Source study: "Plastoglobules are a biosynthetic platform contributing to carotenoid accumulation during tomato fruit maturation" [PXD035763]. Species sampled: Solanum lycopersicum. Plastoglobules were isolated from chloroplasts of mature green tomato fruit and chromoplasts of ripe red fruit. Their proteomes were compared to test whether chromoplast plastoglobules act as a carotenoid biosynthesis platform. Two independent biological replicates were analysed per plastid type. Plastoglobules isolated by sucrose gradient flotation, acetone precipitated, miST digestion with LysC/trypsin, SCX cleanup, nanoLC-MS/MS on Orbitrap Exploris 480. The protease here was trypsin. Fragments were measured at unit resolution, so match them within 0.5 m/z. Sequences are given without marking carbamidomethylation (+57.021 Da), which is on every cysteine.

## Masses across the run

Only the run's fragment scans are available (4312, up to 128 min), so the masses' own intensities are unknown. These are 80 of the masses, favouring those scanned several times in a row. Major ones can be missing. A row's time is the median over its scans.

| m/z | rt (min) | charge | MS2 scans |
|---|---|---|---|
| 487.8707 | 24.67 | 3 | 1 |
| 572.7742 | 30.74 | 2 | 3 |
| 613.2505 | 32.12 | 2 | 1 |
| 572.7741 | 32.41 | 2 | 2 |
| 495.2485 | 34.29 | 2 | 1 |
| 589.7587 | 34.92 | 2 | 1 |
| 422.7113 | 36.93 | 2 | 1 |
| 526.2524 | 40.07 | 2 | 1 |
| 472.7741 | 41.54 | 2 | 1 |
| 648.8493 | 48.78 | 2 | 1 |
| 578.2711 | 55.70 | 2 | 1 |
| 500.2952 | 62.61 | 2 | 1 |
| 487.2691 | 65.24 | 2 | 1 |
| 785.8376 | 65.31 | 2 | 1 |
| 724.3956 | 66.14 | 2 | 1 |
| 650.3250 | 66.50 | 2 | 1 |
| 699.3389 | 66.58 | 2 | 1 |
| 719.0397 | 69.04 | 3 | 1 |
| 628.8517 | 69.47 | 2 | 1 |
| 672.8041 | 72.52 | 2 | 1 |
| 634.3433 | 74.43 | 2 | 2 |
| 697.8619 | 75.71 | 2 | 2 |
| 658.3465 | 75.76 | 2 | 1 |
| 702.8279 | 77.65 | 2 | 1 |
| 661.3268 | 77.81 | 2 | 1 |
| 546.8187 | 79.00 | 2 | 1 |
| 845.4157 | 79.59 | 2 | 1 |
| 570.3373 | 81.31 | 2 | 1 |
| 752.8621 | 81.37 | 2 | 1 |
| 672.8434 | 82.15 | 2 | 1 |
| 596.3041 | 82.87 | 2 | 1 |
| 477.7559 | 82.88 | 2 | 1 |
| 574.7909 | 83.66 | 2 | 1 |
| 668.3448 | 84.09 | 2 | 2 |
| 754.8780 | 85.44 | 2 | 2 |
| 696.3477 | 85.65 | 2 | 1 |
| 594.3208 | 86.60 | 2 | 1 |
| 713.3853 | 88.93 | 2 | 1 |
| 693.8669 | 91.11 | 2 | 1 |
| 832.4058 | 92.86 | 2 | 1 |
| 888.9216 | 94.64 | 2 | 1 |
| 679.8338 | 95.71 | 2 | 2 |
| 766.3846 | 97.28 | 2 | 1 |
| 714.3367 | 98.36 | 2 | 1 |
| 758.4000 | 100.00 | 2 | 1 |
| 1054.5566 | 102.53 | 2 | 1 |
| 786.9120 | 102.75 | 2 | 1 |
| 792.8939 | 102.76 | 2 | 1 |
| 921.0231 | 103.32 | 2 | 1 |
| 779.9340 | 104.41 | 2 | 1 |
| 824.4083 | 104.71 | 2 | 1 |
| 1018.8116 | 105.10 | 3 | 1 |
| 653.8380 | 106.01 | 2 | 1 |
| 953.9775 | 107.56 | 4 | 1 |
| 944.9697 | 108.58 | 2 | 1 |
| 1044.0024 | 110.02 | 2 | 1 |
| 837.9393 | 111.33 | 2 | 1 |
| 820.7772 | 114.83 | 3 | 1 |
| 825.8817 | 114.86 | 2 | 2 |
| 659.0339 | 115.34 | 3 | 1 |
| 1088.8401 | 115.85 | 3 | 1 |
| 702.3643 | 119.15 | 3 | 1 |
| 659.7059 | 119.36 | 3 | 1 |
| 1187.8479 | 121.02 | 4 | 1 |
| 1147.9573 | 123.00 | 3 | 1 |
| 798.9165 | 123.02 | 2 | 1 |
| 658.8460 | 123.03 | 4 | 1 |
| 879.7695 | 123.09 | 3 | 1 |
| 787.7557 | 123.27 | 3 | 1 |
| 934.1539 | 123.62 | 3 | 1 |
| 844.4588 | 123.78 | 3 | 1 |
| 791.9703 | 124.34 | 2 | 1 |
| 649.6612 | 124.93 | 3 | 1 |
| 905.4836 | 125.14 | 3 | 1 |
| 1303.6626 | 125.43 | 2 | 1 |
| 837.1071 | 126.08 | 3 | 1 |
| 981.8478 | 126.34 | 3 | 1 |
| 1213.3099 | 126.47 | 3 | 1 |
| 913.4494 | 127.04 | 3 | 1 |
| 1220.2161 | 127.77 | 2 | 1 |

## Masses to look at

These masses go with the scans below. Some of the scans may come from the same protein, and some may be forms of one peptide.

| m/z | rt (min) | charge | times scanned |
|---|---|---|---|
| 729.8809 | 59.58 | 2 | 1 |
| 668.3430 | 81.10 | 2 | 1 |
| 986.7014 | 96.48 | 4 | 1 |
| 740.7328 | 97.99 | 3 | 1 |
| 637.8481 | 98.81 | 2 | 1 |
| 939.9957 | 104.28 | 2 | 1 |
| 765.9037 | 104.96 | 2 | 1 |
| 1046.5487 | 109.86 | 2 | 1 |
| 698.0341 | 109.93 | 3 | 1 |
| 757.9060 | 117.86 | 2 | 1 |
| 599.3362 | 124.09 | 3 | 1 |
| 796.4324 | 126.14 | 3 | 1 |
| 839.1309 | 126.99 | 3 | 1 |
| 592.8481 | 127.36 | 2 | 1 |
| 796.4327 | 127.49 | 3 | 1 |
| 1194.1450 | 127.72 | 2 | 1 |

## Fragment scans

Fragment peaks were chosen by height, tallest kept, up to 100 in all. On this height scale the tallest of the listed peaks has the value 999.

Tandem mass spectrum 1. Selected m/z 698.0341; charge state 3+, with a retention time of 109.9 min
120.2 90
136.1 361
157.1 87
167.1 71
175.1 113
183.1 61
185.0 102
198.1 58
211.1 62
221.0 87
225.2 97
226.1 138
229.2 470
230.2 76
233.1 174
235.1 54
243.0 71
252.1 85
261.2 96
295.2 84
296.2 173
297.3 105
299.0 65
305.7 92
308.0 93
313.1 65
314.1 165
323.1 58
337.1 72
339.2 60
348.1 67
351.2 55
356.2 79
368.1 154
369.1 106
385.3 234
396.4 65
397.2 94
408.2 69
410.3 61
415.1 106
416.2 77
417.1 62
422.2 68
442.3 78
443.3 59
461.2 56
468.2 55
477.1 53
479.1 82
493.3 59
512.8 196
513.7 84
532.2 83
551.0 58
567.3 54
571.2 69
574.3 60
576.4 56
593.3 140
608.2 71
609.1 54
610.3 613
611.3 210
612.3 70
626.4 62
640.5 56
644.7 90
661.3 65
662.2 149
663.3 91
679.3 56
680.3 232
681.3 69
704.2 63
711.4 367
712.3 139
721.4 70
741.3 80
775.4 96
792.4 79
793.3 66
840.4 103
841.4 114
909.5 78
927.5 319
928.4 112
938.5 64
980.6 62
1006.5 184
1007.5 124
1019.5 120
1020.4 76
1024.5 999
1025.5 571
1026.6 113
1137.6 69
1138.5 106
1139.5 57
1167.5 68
Matched peaks: y1 +R 175.1; y3 +PL 385.3; y5 +PQ 610.3; y5^2+ 305.7; y6 +T 711.4; y6^2+ 356.2; y7 +E 840.4; y8 +S 927.5; y9 +P 1024.5; y9^2+ 512.8; y10 +L 1137.6; b2 +IF 261.2; b3 +F 408.2; b4 +A 479.1; b5 +N 593.3; b6 +Q 721.4; b7 +A 792.4; y1-18 157.1; y8-18 909.5; y9-18 1006.5; b4-18 461.2; b5-17 576.4; b7-17 775.4; b8-17 938.5; b10-18^2+ 574.3; a2 233.1; Imm-F 120.2; Imm-Y 136.1; y5 isotope 611.3; y6 isotope 712.3; y8 isotope 928.4; y9-18 isotope 1007.5; y9 isotope 1025.5
Best match: IFFANQAYLPSETPQPLR
ID confidence: firm, 99%
From: Linoleate 9S-lipoxygenase B (LOX1.2, P38416)

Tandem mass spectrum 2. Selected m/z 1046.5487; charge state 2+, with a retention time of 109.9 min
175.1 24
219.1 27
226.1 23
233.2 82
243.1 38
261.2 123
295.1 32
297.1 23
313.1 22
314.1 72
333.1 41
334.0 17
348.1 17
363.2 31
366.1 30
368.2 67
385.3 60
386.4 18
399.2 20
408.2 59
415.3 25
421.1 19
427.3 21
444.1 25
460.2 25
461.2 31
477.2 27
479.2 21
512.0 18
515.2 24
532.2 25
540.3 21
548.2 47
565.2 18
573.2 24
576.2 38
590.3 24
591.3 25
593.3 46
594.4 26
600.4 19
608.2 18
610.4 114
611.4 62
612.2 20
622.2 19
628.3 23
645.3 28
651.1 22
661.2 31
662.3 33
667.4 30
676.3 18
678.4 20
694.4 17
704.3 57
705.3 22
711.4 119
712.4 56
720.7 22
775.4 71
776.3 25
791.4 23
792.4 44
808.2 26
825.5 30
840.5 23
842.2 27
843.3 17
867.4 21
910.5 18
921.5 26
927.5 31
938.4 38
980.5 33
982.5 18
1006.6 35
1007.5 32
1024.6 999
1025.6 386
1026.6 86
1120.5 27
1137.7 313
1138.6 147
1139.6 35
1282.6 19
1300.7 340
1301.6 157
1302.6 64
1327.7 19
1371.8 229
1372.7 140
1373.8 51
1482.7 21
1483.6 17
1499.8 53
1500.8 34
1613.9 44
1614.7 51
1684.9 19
Same neutral mass as scan 1, at another charge and at about the same time. Recurring here: that scan's b7, y1, y3, y5, y6, y7, y9 and y10.
Matched peaks: y1 +R 175.1; y3 +PL 385.3; y5 +PQ 610.4; y6 +T 711.4; y7 +E 840.5; y9 +PS 1024.6; y10 +L 1137.7; y11 +Y 1300.7; y12 +A 1371.8; y13 +Q 1499.8; y14 +N 1613.9; b2 +IF 261.2; b3 +F 408.2; b4 +A 479.2; b7 +NQA 792.4; b13 1482.7; y3-17 368.2; y6-17 694.4; y8-17 910.5; y9-18 1006.6; y11-18 1282.6; b2-18 243.1; b4-18 461.2; b5-17 576.2; b6-17 704.3; b7-17 775.4; b8-17 938.4; a2 233.2; y3 isotope 386.4; b6-17 isotope 705.3; y6 isotope 712.4; b7-17 isotope 776.3; y9 isotope 1025.6; y10 isotope 1138.6; y11 isotope 1301.6; y12 isotope 1372.7; b13 isotope 1483.6; y13 isotope 1500.8; y14 isotope 1614.7
Best match: IFFANQAYLPSETPQPLR
ID confidence: firm, 99%
From: Linoleate 9S-lipoxygenase B (LOX1.2, P38416)

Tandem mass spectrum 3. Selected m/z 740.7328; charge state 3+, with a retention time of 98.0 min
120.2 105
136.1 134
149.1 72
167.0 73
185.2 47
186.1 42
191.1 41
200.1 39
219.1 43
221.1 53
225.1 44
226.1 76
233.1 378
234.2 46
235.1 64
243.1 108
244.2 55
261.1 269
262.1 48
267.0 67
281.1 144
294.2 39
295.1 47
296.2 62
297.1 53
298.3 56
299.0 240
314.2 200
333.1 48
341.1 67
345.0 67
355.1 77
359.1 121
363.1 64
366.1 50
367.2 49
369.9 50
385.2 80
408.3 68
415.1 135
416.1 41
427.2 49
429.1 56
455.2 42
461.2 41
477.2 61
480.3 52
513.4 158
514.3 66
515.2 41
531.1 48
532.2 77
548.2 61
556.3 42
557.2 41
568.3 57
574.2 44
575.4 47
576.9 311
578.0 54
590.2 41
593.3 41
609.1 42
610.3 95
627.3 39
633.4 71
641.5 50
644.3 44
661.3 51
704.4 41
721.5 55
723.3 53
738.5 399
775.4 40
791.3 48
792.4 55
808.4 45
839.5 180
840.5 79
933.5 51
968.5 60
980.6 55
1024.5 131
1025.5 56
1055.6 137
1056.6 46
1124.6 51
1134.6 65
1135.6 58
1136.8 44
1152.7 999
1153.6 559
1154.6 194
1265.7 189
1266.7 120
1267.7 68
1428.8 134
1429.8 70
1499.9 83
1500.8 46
Compared with scan 2, this peptide measures about 128.09 Da heavier. The peaks in common include scan 2's b2, b3 and b7. Shifted by that mass: scan 2's y3 to 513.4 (y4 here), y5 to 738.5 (y6 here), y6 to 839.5 (y7 here), y7 to 968.5 (y8 here), y9 to 1152.7 (y10 here).
Matched peaks: y4 513.4; y5 +Q 641.5; y6 +P 738.5; y7 +T 839.5; y8 +E 968.5; y9 +S 1055.6; y10 +P 1152.7; y10^2+ 576.9; y10^3+ 385.2; y11 +L 1265.7; y11^2+ 633.4; y12 +Y 1428.8; y13 +A 1499.9; y17^2+ 980.6; b2 +IF 261.1; b3 +F 408.3; b5 +AN 593.3; b7 +QA 792.4; y10-18 1134.6; b2-18 243.1; b6-17 704.4; b7-17 775.4; a2 233.1; Imm-F 120.2; Imm-Y 136.1; y4 isotope 514.3; y7 isotope 840.5; y9 isotope 1056.6; y10 isotope 1153.6; y11 isotope 1266.7; y12 isotope 1429.8; y13 isotope 1500.8
Best match: IFFANQAYLPSETPQPLRK
ID confidence: firm, 99%
From: Linoleate 9S-lipoxygenase B (LOX1.2, P38416)

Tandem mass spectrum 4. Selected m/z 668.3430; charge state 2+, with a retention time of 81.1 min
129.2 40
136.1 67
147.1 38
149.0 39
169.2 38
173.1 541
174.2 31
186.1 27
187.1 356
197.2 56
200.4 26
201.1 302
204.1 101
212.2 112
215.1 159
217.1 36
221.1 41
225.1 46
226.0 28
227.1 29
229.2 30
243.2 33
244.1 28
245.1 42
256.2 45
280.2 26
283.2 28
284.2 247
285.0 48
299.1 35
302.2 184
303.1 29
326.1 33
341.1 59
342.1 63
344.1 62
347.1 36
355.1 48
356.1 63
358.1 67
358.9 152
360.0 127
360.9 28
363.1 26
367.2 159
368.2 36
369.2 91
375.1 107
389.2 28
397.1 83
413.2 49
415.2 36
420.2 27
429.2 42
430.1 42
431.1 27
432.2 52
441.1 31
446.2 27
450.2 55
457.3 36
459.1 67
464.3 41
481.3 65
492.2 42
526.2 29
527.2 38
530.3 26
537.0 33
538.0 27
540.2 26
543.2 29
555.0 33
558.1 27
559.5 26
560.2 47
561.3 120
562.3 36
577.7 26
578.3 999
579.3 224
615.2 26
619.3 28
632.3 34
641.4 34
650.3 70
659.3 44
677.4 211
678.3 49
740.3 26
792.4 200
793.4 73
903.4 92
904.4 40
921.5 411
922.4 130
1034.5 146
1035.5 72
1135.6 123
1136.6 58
Matched peaks: y1 +K 147.1; y2 +G 204.1; y3 +Y 367.2; y4 +N 481.3; y5 +P 578.3; y6 +V 677.4; y7 +D 792.4; y8 +E 921.5; y9 +L 1034.5; y10 +T 1135.6; b2 +SL 201.1; b3 +T 302.2; y1-18 129.2; y2-18 186.1; y2-17 187.1; y4-17 464.3; y5-17 561.3; y8-18 903.4; b3-18 284.2; b6-18 641.4; b7-18 740.3; a2 173.1; b4-18 or y7^2+ 397.1; Imm-Y 136.1; y3 isotope 368.2; y5-17 isotope 562.3; y5 isotope 579.3; y6 isotope 678.3; y7 isotope 793.4; y8 isotope 922.4; y9 isotope 1035.5; y10 isotope 1136.6
Best match: SLTLEDVPNYGK
ID confidence: firm, 99%
From: Linoleate 9S-lipoxygenase B (LOX1.2, P38416)

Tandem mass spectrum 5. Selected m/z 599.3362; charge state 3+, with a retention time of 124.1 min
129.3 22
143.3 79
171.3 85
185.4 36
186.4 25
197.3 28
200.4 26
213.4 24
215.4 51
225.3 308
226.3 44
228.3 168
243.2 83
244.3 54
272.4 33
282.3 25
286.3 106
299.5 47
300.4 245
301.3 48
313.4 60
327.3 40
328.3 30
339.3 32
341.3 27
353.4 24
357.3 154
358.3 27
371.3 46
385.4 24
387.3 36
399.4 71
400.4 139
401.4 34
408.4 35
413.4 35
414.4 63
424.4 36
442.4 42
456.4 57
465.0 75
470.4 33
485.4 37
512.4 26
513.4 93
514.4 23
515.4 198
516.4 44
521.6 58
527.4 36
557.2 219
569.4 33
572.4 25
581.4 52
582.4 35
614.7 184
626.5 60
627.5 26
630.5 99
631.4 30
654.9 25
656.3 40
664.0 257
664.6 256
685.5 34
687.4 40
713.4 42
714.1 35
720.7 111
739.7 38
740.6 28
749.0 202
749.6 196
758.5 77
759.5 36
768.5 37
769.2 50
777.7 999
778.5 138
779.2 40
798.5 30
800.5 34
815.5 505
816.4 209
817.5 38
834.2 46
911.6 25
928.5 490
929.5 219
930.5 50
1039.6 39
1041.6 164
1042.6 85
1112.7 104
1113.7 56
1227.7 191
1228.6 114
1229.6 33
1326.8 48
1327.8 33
Matched peaks: y3 +RPK 400.4; y4 +D 515.4; y5 +D 630.5; y6 +K 758.5; y7 +G 815.5; y8 +L 928.5; y8^2+ 465.0; y9 +I 1041.6; y9^2+ 521.6; y10 +A 1112.7; y10^2+ 557.2; y11 +D 1227.7; y11^2+ 614.7; y12 +V 1326.8; y12^2+ 664.0; y13^2+ +I 720.7; y14^2+ +G 749.0; y15^2+ +G 777.7; y16^2+ +L 834.2; b2 +[+42.0106]-SL 243.2; b3 +G 300.4; b4 +G 357.3; b5 +I 470.4; b6 +V 569.4; b2-18 225.3; b4 isotope 358.3; y3 isotope 401.4; y4 isotope 516.4; y5 isotope 631.4; y6 isotope 759.5; y7 isotope 816.4; y8 isotope 929.5; y9 isotope 1042.6; y10 isotope 1113.7; y11 isotope 1228.6; y12 isotope 1327.8
Best match: [+42.0106]-SLGGIVDAILGKDDRPK
ID confidence: firm, 99%
From: Linoleate 9S-lipoxygenase B (LOX1.2, P38416)

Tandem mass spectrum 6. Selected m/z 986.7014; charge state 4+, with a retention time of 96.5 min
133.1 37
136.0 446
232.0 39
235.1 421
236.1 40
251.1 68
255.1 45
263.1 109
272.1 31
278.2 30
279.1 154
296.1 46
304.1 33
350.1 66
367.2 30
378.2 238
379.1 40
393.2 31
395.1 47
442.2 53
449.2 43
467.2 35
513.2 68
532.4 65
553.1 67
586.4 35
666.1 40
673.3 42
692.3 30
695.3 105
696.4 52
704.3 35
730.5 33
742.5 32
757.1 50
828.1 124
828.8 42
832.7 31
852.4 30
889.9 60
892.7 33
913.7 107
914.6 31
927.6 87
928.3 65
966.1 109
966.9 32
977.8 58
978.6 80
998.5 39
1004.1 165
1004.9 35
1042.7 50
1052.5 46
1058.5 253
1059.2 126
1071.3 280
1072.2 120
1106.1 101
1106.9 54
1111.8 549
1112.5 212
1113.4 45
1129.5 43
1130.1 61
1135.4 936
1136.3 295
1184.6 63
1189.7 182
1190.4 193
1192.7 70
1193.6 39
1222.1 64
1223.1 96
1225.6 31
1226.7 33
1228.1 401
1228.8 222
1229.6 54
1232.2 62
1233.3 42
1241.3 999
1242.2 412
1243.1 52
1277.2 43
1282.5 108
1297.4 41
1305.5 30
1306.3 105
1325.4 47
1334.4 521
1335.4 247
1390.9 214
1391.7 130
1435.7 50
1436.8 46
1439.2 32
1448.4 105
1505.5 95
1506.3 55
Matched peaks: y2 +PR 272.1; y4 +PY 532.4; y5 +Y 695.3; y8 +SSE 998.5; y10 +GG 1112.5; y11 +L 1225.6; y13 +PI 1435.7; y16^2+ +YAR 913.7; y18^2+ +EE 1042.7; y19^2+ +G 1071.3; y21^2+ +DK 1192.7; y22^2+ +P 1241.3; y22^3+ 828.1; y23^2+ +E 1305.5; y25^2+ +LG 1390.9; y25^3+ 927.6; y26^2+ +D 1448.4; y26^3+ 966.1; y27^2+ +N 1505.5; y27^3+ 1004.1; y28^3+ +Y 1058.5; y29^3+ +C 1111.8; y31^3+ +YA 1189.7; y32^3+ +D 1228.1; y33^3+ +Y 1282.5; b2 +VY 263.1; b3 +D 378.2; y2-17 255.1; a2 235.1; a3 350.1; y20^2+ or y30^3+ 1135.4; y24^2+ or b11 1334.4; Imm-Y 136.0; b3 isotope 379.1; y5 isotope 696.4; y10 isotope 1113.4; y13 isotope 1436.8
Best match: VYDYACYNDLGEPDKGEEYARPILGGSSEYPYPR
ID confidence: firm, 99%
From: Linoleate 9S-lipoxygenase B (LOX1.2, P38416)

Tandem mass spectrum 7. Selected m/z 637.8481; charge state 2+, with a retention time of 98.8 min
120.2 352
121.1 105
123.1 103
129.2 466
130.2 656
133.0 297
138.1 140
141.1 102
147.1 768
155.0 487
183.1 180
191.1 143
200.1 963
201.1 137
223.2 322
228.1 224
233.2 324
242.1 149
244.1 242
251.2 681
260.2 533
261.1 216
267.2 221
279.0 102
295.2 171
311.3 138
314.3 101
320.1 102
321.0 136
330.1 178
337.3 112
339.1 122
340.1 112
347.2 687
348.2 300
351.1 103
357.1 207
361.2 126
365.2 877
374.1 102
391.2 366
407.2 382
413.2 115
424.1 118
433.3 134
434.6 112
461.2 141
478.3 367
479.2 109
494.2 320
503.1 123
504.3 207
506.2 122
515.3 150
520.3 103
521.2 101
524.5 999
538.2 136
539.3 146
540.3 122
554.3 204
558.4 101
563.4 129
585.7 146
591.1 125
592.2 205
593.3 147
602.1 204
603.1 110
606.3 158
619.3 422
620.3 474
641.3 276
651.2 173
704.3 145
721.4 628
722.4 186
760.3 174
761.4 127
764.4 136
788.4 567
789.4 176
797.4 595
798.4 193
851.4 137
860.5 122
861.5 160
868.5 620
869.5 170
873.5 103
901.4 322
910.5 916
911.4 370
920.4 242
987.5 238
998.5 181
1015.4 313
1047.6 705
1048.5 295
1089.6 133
Matched peaks: y1 +K 147.1; y2 +L 260.2; y3 +F 407.2; y4 +F 554.3; y6 +NE 797.4; y7 +L 910.5; y8 +H 1047.6; y8^2+ 524.5; b2 +NL 228.1; b3 +H 365.2; b4 +L 478.3; b6 +NE 721.4; b7 +F 868.5; b8 +F 1015.4; y1-18 129.2; y2-18 242.1; b3-18 347.2; b4-17 461.2; b6-17 704.3; b7-17 851.4; b8-17 998.5; a2 200.1; a3 337.3; Imm-F 120.2; b4 isotope 479.2; b6 isotope 722.4; y6 isotope 798.4; b7 isotope 869.5; y7 isotope 911.4; y8 isotope 1048.5
Best match: NLHLNEFFLK
ID confidence: firm, 99%
From: Linoleate 9S-lipoxygenase B (LOX1.2, P38416)

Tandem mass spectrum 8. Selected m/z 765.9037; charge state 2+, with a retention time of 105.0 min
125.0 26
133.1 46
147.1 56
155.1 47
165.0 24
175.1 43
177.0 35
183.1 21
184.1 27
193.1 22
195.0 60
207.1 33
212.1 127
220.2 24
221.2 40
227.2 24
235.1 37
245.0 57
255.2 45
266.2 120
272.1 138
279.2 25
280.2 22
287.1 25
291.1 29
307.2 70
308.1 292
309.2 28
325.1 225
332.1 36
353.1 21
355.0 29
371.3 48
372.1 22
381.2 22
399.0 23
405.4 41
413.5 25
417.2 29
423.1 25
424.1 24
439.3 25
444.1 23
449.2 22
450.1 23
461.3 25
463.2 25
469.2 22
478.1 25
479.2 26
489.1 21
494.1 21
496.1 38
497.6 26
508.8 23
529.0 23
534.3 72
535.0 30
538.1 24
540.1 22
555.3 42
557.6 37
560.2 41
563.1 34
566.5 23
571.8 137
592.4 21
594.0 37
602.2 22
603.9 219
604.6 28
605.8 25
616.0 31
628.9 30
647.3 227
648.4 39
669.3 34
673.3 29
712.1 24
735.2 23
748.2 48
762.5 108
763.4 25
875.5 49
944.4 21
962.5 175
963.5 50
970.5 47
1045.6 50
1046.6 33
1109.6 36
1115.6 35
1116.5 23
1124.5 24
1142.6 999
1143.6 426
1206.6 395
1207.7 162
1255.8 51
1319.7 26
Matched peaks: y1 +R 175.1; y2 +P 272.1; y3 +V 371.3; y4 +Y 534.3; y5 +I 647.3; y6 +D 762.5; y7 +L 875.5; y8 +S 962.5; y9 +M[+15.9949] 1109.6; y10 +P 1206.6; y10^2+ 603.9; y11 +L 1319.7; b2 +NP 212.1; b3 +L 325.1; y2-17 255.2; b2-17 195.0; b3-18 307.2; b3-17 308.1; b10-18 1142.6; a2 184.1; y5 isotope 648.4; y6 isotope 763.4; y8 isotope 963.5; b10-18 isotope 1143.6; y10 isotope 1207.7
Best match: NPLPM[+15.9949]SLDIYVPR
ID confidence: firm, 99%
From: Linoleate 9S-lipoxygenase B (LOX1.2, P38416)

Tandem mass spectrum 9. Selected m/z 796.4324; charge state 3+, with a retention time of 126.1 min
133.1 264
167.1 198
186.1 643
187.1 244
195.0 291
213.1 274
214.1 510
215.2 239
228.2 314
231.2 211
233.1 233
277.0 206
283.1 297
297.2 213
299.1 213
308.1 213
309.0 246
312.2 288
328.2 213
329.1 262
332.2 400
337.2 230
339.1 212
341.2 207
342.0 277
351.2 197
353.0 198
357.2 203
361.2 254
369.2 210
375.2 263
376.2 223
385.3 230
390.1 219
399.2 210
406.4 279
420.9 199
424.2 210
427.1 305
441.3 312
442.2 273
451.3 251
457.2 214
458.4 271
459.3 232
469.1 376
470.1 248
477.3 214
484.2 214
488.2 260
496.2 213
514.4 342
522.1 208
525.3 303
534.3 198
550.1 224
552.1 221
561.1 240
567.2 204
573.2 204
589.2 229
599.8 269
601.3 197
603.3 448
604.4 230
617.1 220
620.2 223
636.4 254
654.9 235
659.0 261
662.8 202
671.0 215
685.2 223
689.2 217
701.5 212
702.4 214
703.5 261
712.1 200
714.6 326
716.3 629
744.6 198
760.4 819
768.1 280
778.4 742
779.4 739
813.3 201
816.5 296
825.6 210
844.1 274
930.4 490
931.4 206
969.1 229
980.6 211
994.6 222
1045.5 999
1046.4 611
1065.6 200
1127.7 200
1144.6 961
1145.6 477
Matched peaks: y3 +GQK 332.2; y7 760.4; y9 +GI 930.4; y10 +D 1045.5; y14^2+ 701.5; b2 +NV 214.1; b6 702.4; b4-18 424.2; a2 186.1; y11 or b11 1144.6; y9 isotope 931.4; y10 isotope 1046.4
Best match: NVLDFINIGASVVDGISDLLGQK
ID confidence: firm, 99%
From: Linoleate 9S-lipoxygenase B (LOX1.2, P38416)

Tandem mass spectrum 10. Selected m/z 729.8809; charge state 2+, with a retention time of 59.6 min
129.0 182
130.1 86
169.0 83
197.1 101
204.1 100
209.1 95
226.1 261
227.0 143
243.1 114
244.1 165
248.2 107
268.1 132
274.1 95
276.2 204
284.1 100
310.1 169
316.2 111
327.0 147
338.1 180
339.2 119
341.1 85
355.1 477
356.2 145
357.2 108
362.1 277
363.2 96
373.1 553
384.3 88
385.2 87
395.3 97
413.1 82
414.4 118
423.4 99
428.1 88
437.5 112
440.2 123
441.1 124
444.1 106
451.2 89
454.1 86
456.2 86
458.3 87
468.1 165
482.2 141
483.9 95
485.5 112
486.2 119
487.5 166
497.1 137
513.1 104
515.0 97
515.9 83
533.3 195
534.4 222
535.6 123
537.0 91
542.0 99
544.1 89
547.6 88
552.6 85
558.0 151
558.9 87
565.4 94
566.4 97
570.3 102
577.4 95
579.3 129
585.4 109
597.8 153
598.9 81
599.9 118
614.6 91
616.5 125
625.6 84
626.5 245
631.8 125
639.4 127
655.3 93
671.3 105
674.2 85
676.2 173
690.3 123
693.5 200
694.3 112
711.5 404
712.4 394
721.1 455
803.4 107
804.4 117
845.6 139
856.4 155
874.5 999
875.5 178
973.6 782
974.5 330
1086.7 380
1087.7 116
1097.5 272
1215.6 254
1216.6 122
Matched peaks: y2 +GK 204.1; y4 +GT 362.1; y7 +RGD 690.3; y8 +L 803.4; y9 +A 874.5; y10 +V 973.6; y11 +L 1086.7; y12 +E 1215.6; b2 +EN 244.1; b3 +E 373.1; b4 +L 486.2; b10 1097.5; y9-18 856.4; b2-18 226.1; b3-18 355.1; b4-18 468.1; precursor-18^2+ 721.1; y4 isotope 363.2; y9 isotope 875.5; y10 isotope 974.5; y11 isotope 1087.7; y12 isotope 1216.6
Best match: ENELVALRGDGTGK
ID confidence: firm, 99%
From: Linoleate 9S-lipoxygenase B (LOX1.2, P38416)

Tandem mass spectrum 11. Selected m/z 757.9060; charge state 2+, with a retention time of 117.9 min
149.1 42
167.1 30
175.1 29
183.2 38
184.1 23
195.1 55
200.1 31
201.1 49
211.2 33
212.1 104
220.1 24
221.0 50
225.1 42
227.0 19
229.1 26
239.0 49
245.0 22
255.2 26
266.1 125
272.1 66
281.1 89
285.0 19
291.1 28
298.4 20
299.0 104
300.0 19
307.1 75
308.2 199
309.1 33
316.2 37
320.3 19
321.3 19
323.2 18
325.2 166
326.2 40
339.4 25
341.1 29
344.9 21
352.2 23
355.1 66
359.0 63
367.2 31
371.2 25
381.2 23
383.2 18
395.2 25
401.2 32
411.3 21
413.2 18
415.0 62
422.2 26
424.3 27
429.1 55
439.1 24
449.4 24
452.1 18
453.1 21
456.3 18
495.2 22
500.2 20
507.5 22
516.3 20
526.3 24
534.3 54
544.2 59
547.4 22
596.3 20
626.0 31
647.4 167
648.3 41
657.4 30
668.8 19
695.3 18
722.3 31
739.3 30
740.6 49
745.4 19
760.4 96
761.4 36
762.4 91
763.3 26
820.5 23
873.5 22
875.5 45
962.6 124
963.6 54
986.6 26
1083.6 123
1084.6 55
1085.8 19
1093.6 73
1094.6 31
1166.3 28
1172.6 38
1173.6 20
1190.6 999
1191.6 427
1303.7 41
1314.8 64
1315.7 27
Relative to scan 8, the neutral mass is about 16.00 Da lighter. Recurring here: scan 8's y1, y2, y3, y4, y5, y6, y7 and y8. Moved by the same mass: that scan's y9 to 1093.6, y10 to 1190.6, y11 to 1303.7.
Matched peaks: y1 +R 175.1; y2 +P 272.1; y3 +V 371.2; y4 +Y 534.3; y5 +I 647.4; y6 +D 762.4; y7 +L 875.5; y8 +S 962.6; y9 +M 1093.6; y10 +P 1190.6; y11 +L 1303.7; b2 +NP 212.1; b3 +L 325.2; b4 +P 422.2; y2-17 255.2; y4-18 516.3; y10-18 1172.6; b2-17 195.1; b3-18 307.1; b3-17 308.2; y5 isotope 648.3; y6 isotope 763.3; y9 isotope 1094.6; y10 isotope 1191.6
Best match: NPLPMSLDIYVPR
ID confidence: firm, 99%
From: Linoleate 9S-lipoxygenase B (LOX1.2, P38416)

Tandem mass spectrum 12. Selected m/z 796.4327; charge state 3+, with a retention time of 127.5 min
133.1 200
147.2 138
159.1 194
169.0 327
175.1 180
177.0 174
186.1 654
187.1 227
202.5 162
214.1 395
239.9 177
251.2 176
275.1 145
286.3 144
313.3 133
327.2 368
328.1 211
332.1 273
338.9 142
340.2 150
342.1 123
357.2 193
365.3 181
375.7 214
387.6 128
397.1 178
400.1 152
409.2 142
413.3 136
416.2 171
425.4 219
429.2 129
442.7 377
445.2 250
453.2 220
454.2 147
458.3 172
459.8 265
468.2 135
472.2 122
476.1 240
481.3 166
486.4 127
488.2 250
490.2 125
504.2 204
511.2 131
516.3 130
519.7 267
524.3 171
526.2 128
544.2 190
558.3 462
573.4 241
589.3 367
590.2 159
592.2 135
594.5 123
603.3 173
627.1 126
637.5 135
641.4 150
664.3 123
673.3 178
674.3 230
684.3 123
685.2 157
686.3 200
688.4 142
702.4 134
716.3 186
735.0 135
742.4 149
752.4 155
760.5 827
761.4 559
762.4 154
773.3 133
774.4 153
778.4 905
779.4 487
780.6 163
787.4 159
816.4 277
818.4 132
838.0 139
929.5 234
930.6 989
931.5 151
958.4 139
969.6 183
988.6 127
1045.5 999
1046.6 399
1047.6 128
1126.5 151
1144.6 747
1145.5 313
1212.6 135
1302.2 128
The same precursor as scan 9. Recurring here: scan 9's b2, b6, y3, y7, y9 and y10.
Matched peaks: y1 +K 147.2; y2 +Q 275.1; y3 +G 332.1; y4 +L 445.2; y5 +L 558.3; y6 +D 673.3; y7 +S 760.5; y9 +GI 930.6; y10 +D 1045.5; b2 +NV 214.1; b3 +L 327.2; b5 +DF 589.3; b6 +I 702.4; b7 +N 816.4; b8 +I 929.5; y7-18 742.4; a2 186.1; y11 or b11 1144.6; b5 isotope 590.2; y9 isotope 931.5; y10 isotope 1046.6
Best match: NVLDFINIGASVVDGISDLLGQK
ID confidence: firm, 99%
From: Linoleate 9S-lipoxygenase B (LOX1.2, P38416)

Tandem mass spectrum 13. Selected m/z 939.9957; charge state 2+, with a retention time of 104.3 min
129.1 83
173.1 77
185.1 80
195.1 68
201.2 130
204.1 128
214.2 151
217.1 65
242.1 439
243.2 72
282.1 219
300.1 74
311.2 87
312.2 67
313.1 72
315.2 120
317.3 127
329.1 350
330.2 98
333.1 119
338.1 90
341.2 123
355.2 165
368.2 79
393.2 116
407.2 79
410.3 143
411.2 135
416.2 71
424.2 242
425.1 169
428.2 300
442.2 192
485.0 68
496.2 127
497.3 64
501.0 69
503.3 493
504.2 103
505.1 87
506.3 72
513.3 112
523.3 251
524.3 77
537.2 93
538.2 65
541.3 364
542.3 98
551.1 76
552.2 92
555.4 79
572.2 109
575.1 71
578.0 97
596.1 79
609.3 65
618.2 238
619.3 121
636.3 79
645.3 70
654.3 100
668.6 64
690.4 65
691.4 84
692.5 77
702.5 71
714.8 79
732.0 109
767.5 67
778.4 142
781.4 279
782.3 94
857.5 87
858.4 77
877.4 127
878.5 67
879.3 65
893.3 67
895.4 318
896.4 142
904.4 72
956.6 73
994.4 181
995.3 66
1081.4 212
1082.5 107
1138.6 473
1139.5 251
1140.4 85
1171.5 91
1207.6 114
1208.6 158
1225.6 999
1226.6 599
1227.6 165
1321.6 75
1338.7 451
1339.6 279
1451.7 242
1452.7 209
Matched peaks: y2 +GK 204.1; y3 +E 333.1; y5 +GL 503.3; y6 +D 618.2; y8 +NY 895.4; y9 +V 994.4; y10 +S 1081.4; y11 +G 1138.6; y12 +S 1225.6; y13 +I 1338.7; y14 +L 1451.7; b3 +VSI 300.1; b4 +Q 428.2; b5 +L 541.3; b6 +I 654.3; y1-18 129.1; y3-18 315.2; y8-18 877.4; y12-18 1207.6; y13-17 1321.6; b3-18 282.1; b4-18 410.3; b5-18 523.3; b6-18 636.3; a5 513.3; a9 857.5; a10 956.6; y7 or b8-17 781.4; y5 isotope 504.2; b5 isotope 542.3; y6 isotope 619.3; y8-18 isotope 878.5; y8 isotope 896.4; y9 isotope 995.3; y10 isotope 1082.5; y11 isotope 1139.5; y12 isotope 1226.6; y13 isotope 1339.6; y14 isotope 1452.7
Best match: VSIQLISGSVNYDGLEGK
ID confidence: firm, 99%
From: Linoleate 9S-lipoxygenase B (LOX1.2, P38416)

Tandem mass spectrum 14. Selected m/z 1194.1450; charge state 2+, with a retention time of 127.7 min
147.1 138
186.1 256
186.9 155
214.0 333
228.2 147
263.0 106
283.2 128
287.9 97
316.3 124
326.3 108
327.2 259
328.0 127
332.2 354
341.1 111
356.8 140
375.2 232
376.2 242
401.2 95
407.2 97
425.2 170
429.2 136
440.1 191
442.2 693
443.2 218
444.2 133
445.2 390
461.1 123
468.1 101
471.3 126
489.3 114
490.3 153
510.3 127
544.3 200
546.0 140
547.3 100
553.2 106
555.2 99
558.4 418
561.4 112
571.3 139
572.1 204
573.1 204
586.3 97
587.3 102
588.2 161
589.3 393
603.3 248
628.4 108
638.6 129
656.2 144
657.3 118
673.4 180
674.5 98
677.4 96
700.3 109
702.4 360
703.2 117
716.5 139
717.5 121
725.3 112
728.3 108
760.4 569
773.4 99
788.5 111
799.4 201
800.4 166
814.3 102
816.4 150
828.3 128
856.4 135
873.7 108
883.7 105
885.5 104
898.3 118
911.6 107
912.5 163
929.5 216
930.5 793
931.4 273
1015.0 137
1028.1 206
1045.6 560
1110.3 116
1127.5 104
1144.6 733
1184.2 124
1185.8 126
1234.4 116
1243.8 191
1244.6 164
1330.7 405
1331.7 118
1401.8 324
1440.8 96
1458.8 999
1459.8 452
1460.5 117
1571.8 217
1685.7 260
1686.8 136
Same neutral mass as scan 9, in a different charge state, but 2 min later. Shared peaks include that scan's b2, b6, y3, y7, y9 and y10.
Matched peaks: y1 +K 147.1; y3 +GQ 332.2; y4 +L 445.2; y5 +L 558.4; y6 +D 673.4; y7 +S 760.4; y9 +GI 930.5; y10 +D 1045.6; y11 +V 1144.6; y11^2+ 573.1; y13 +SV 1330.7; y14 +A 1401.8; y15 +G 1458.8; y16 +I 1571.8; b2 +NV 214.0; b3 +L 327.2; b4 +D 442.2; b5 +F 589.3; b6 +I 702.4; b7 +N 816.4; b8 +I 929.5; b4-17 425.2; b5-18 571.3; b7-17 799.4; b8-18 911.6; b11-17 1127.5; a2 186.1; a5 561.4; a7 788.5; b8-17 or y9-18 912.5; y15-18 or b14-17 1440.8; b4 isotope 443.2; y6 isotope 674.5; b6 isotope 703.2; y9 isotope 931.4; y13 isotope 1331.7; y15 isotope 1459.8
Best match: NVLDFINIGASVVDGISDLLGQK
ID confidence: firm, 99%
From: Linoleate 9S-lipoxygenase B (LOX1.2, P38416)

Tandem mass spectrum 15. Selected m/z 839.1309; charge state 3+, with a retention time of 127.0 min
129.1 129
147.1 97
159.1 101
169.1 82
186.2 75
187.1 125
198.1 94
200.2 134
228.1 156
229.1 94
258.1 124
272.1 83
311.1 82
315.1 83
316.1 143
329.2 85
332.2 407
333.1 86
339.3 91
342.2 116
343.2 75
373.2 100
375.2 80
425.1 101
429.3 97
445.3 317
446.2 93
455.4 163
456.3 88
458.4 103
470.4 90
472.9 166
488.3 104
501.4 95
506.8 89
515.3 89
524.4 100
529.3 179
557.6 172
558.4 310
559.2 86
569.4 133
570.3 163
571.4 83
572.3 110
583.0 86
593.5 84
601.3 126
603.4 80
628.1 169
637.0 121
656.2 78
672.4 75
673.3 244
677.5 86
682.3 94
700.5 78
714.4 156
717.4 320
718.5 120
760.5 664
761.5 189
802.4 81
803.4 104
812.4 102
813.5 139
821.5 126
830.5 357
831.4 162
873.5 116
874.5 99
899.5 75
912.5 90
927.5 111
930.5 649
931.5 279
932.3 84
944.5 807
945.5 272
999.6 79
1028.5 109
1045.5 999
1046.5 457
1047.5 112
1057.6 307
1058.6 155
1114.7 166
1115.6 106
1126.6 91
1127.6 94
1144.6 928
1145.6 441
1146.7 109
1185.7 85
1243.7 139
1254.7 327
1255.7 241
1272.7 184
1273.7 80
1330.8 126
Compared with scan 12, the neutral mass is about 128.09 Da heavier. Shared peaks include that scan's y1, y3, y4, y5, y6, y7, y9 and y10. Shifted by that mass: scan 12's b2 to 342.2 (b3 here), b3 to 455.4 (b4 here), b5 to 717.4 (b6 here), b6 to 830.5 (b7 here), b7 to 944.5 (b8 here).
Matched peaks: y1 +K 147.1; y3 +GQ 332.2; y4 +L 445.3; y5 +L 558.4; y6 +D 673.3; y7 +S 760.5; y8 +I 873.5; y9 +G 930.5; y10 +D 1045.5; y11 +V 1144.6; y12 +V 1243.7; y13 +S 1330.8; b3 +KNV 342.2; b4 +L 455.4; b4^2+ 228.1; b5 +D 570.3; b6 +F 717.4; b7 +I 830.5; b8 +N 944.5; b8^2+ 472.9; b9 +I 1057.6; b9^2+ 529.3; b10 +G 1114.7; b11^2+ +A 593.5; b12 +S 1272.7; b12^2+ 637.0; y1-18 129.1; y2-17 258.1; y6-17 656.2; y10-17 1028.5; y11-18 1126.6; y11-17 1127.6; b6-17 700.5; b8-17 927.5; b12-18 1254.7; b13-18^2+ 677.5; y4 isotope 446.2; y5 isotope 559.2; b6 isotope 718.5; y7 isotope 761.5; b7 isotope 831.4; y9 isotope 931.5; b8 isotope 945.5; y10 isotope 1046.5; b9 isotope 1058.6; b10 isotope 1115.6; y11 isotope 1145.6; b12-18 isotope 1255.7; b12 isotope 1273.7
Best match: KNVLDFINIGASVVDGISDLLGQK
ID confidence: firm, 99%
From: Linoleate 9S-lipoxygenase B (LOX1.2, P38416)

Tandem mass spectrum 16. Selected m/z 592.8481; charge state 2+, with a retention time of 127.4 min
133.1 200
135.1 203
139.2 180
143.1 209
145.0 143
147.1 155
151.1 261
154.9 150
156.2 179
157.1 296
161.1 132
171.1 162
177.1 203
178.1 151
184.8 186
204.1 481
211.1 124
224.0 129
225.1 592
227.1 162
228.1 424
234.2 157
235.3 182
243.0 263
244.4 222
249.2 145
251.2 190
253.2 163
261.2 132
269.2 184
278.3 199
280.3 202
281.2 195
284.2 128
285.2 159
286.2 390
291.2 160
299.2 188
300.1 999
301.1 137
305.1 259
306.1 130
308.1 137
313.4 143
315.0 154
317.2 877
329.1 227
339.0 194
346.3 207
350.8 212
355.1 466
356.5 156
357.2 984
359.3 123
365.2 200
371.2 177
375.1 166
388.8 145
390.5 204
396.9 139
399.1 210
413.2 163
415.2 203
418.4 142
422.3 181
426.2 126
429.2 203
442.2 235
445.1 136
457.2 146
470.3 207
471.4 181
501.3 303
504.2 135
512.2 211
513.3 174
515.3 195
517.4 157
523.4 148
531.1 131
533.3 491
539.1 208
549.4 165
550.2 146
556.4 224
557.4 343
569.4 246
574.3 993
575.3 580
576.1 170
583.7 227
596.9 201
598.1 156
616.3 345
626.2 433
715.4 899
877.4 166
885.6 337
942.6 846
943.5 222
Against scan 5, this peptide measures about 611.31 Da lighter. Recurring here: that scan's b3, b4, b5 and b6. Moved by the same mass: that scan's y6 to 147.1 (y1 here), y7 to 204.1 (y2 here), y8 to 317.2 (y3 here), y10 to 501.3 (y5 here), y11 to 616.3 (y6 here).
Matched peaks: y1 +K 147.1; y2 +G 204.1; y3 +L 317.2; y5 +AI 501.3; y6 +D 616.3; y7 +V 715.4; y9 +GI 885.6; y10 +G 942.6; b3 +[+42.0106]-SLG 300.1; b4 +G 357.2; b5 +I 470.3; b6 +V 569.4; y3-18 299.2; b2-18 225.1; y10 isotope 943.5
Best match: [+42.0106]-SLGGIVDAILGK
ID confidence: firm, 99%
From: Linoleate 9S-lipoxygenase B (LOX1.2, P38416)

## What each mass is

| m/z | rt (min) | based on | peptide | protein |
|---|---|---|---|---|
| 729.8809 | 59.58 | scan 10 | ENELVALRGDGTGK | LOX1.2 |
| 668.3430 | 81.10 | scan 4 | SLTLEDVPNYGK | LOX1.2 |
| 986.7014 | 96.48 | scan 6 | VYDYACYNDLGEPDKGEEYARPILGGSSEYPYPR | LOX1.2 |
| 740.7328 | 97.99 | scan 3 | IFFANQAYLPSETPQPLRK | LOX1.2 |
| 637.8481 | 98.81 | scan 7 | NLHLNEFFLK | LOX1.2 |
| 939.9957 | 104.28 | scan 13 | VSIQLISGSVNYDGLEGK | LOX1.2 |
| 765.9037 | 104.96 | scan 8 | NPLPM[+15.9949]SLDIYVPR | LOX1.2 |
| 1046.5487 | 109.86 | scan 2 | IFFANQAYLPSETPQPLR | LOX1.2 |
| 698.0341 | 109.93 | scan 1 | IFFANQAYLPSETPQPLR | LOX1.2 |
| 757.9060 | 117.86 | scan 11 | NPLPMSLDIYVPR | LOX1.2 |
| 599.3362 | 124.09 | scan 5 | [+42.0106]-SLGGIVDAILGKDDRPK | LOX1.2 |
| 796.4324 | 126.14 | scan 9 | NVLDFINIGASVVDGISDLLGQK | LOX1.2 |
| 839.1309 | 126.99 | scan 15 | KNVLDFINIGASVVDGISDLLGQK | LOX1.2 |
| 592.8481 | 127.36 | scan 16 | [+42.0106]-SLGGIVDAILGK | LOX1.2 |
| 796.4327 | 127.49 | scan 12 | NVLDFINIGASVVDGISDLLGQK | LOX1.2 |
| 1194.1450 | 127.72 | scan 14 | NVLDFINIGASVVDGISDLLGQK | LOX1.2 |

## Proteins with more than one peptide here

- Scans 1, 2, 3, 4, 5, 6, 7, 8, 9, 10, 11, 12, 13, 14, 15 and 16: 12 peptides of Linoleate 9S-lipoxygenase B (LOX1.2, P38416). These scans cover residues 2-18, 28-69, 114-135, 155-173, 176-189, 196-229 and 248-260 of its 859 residues.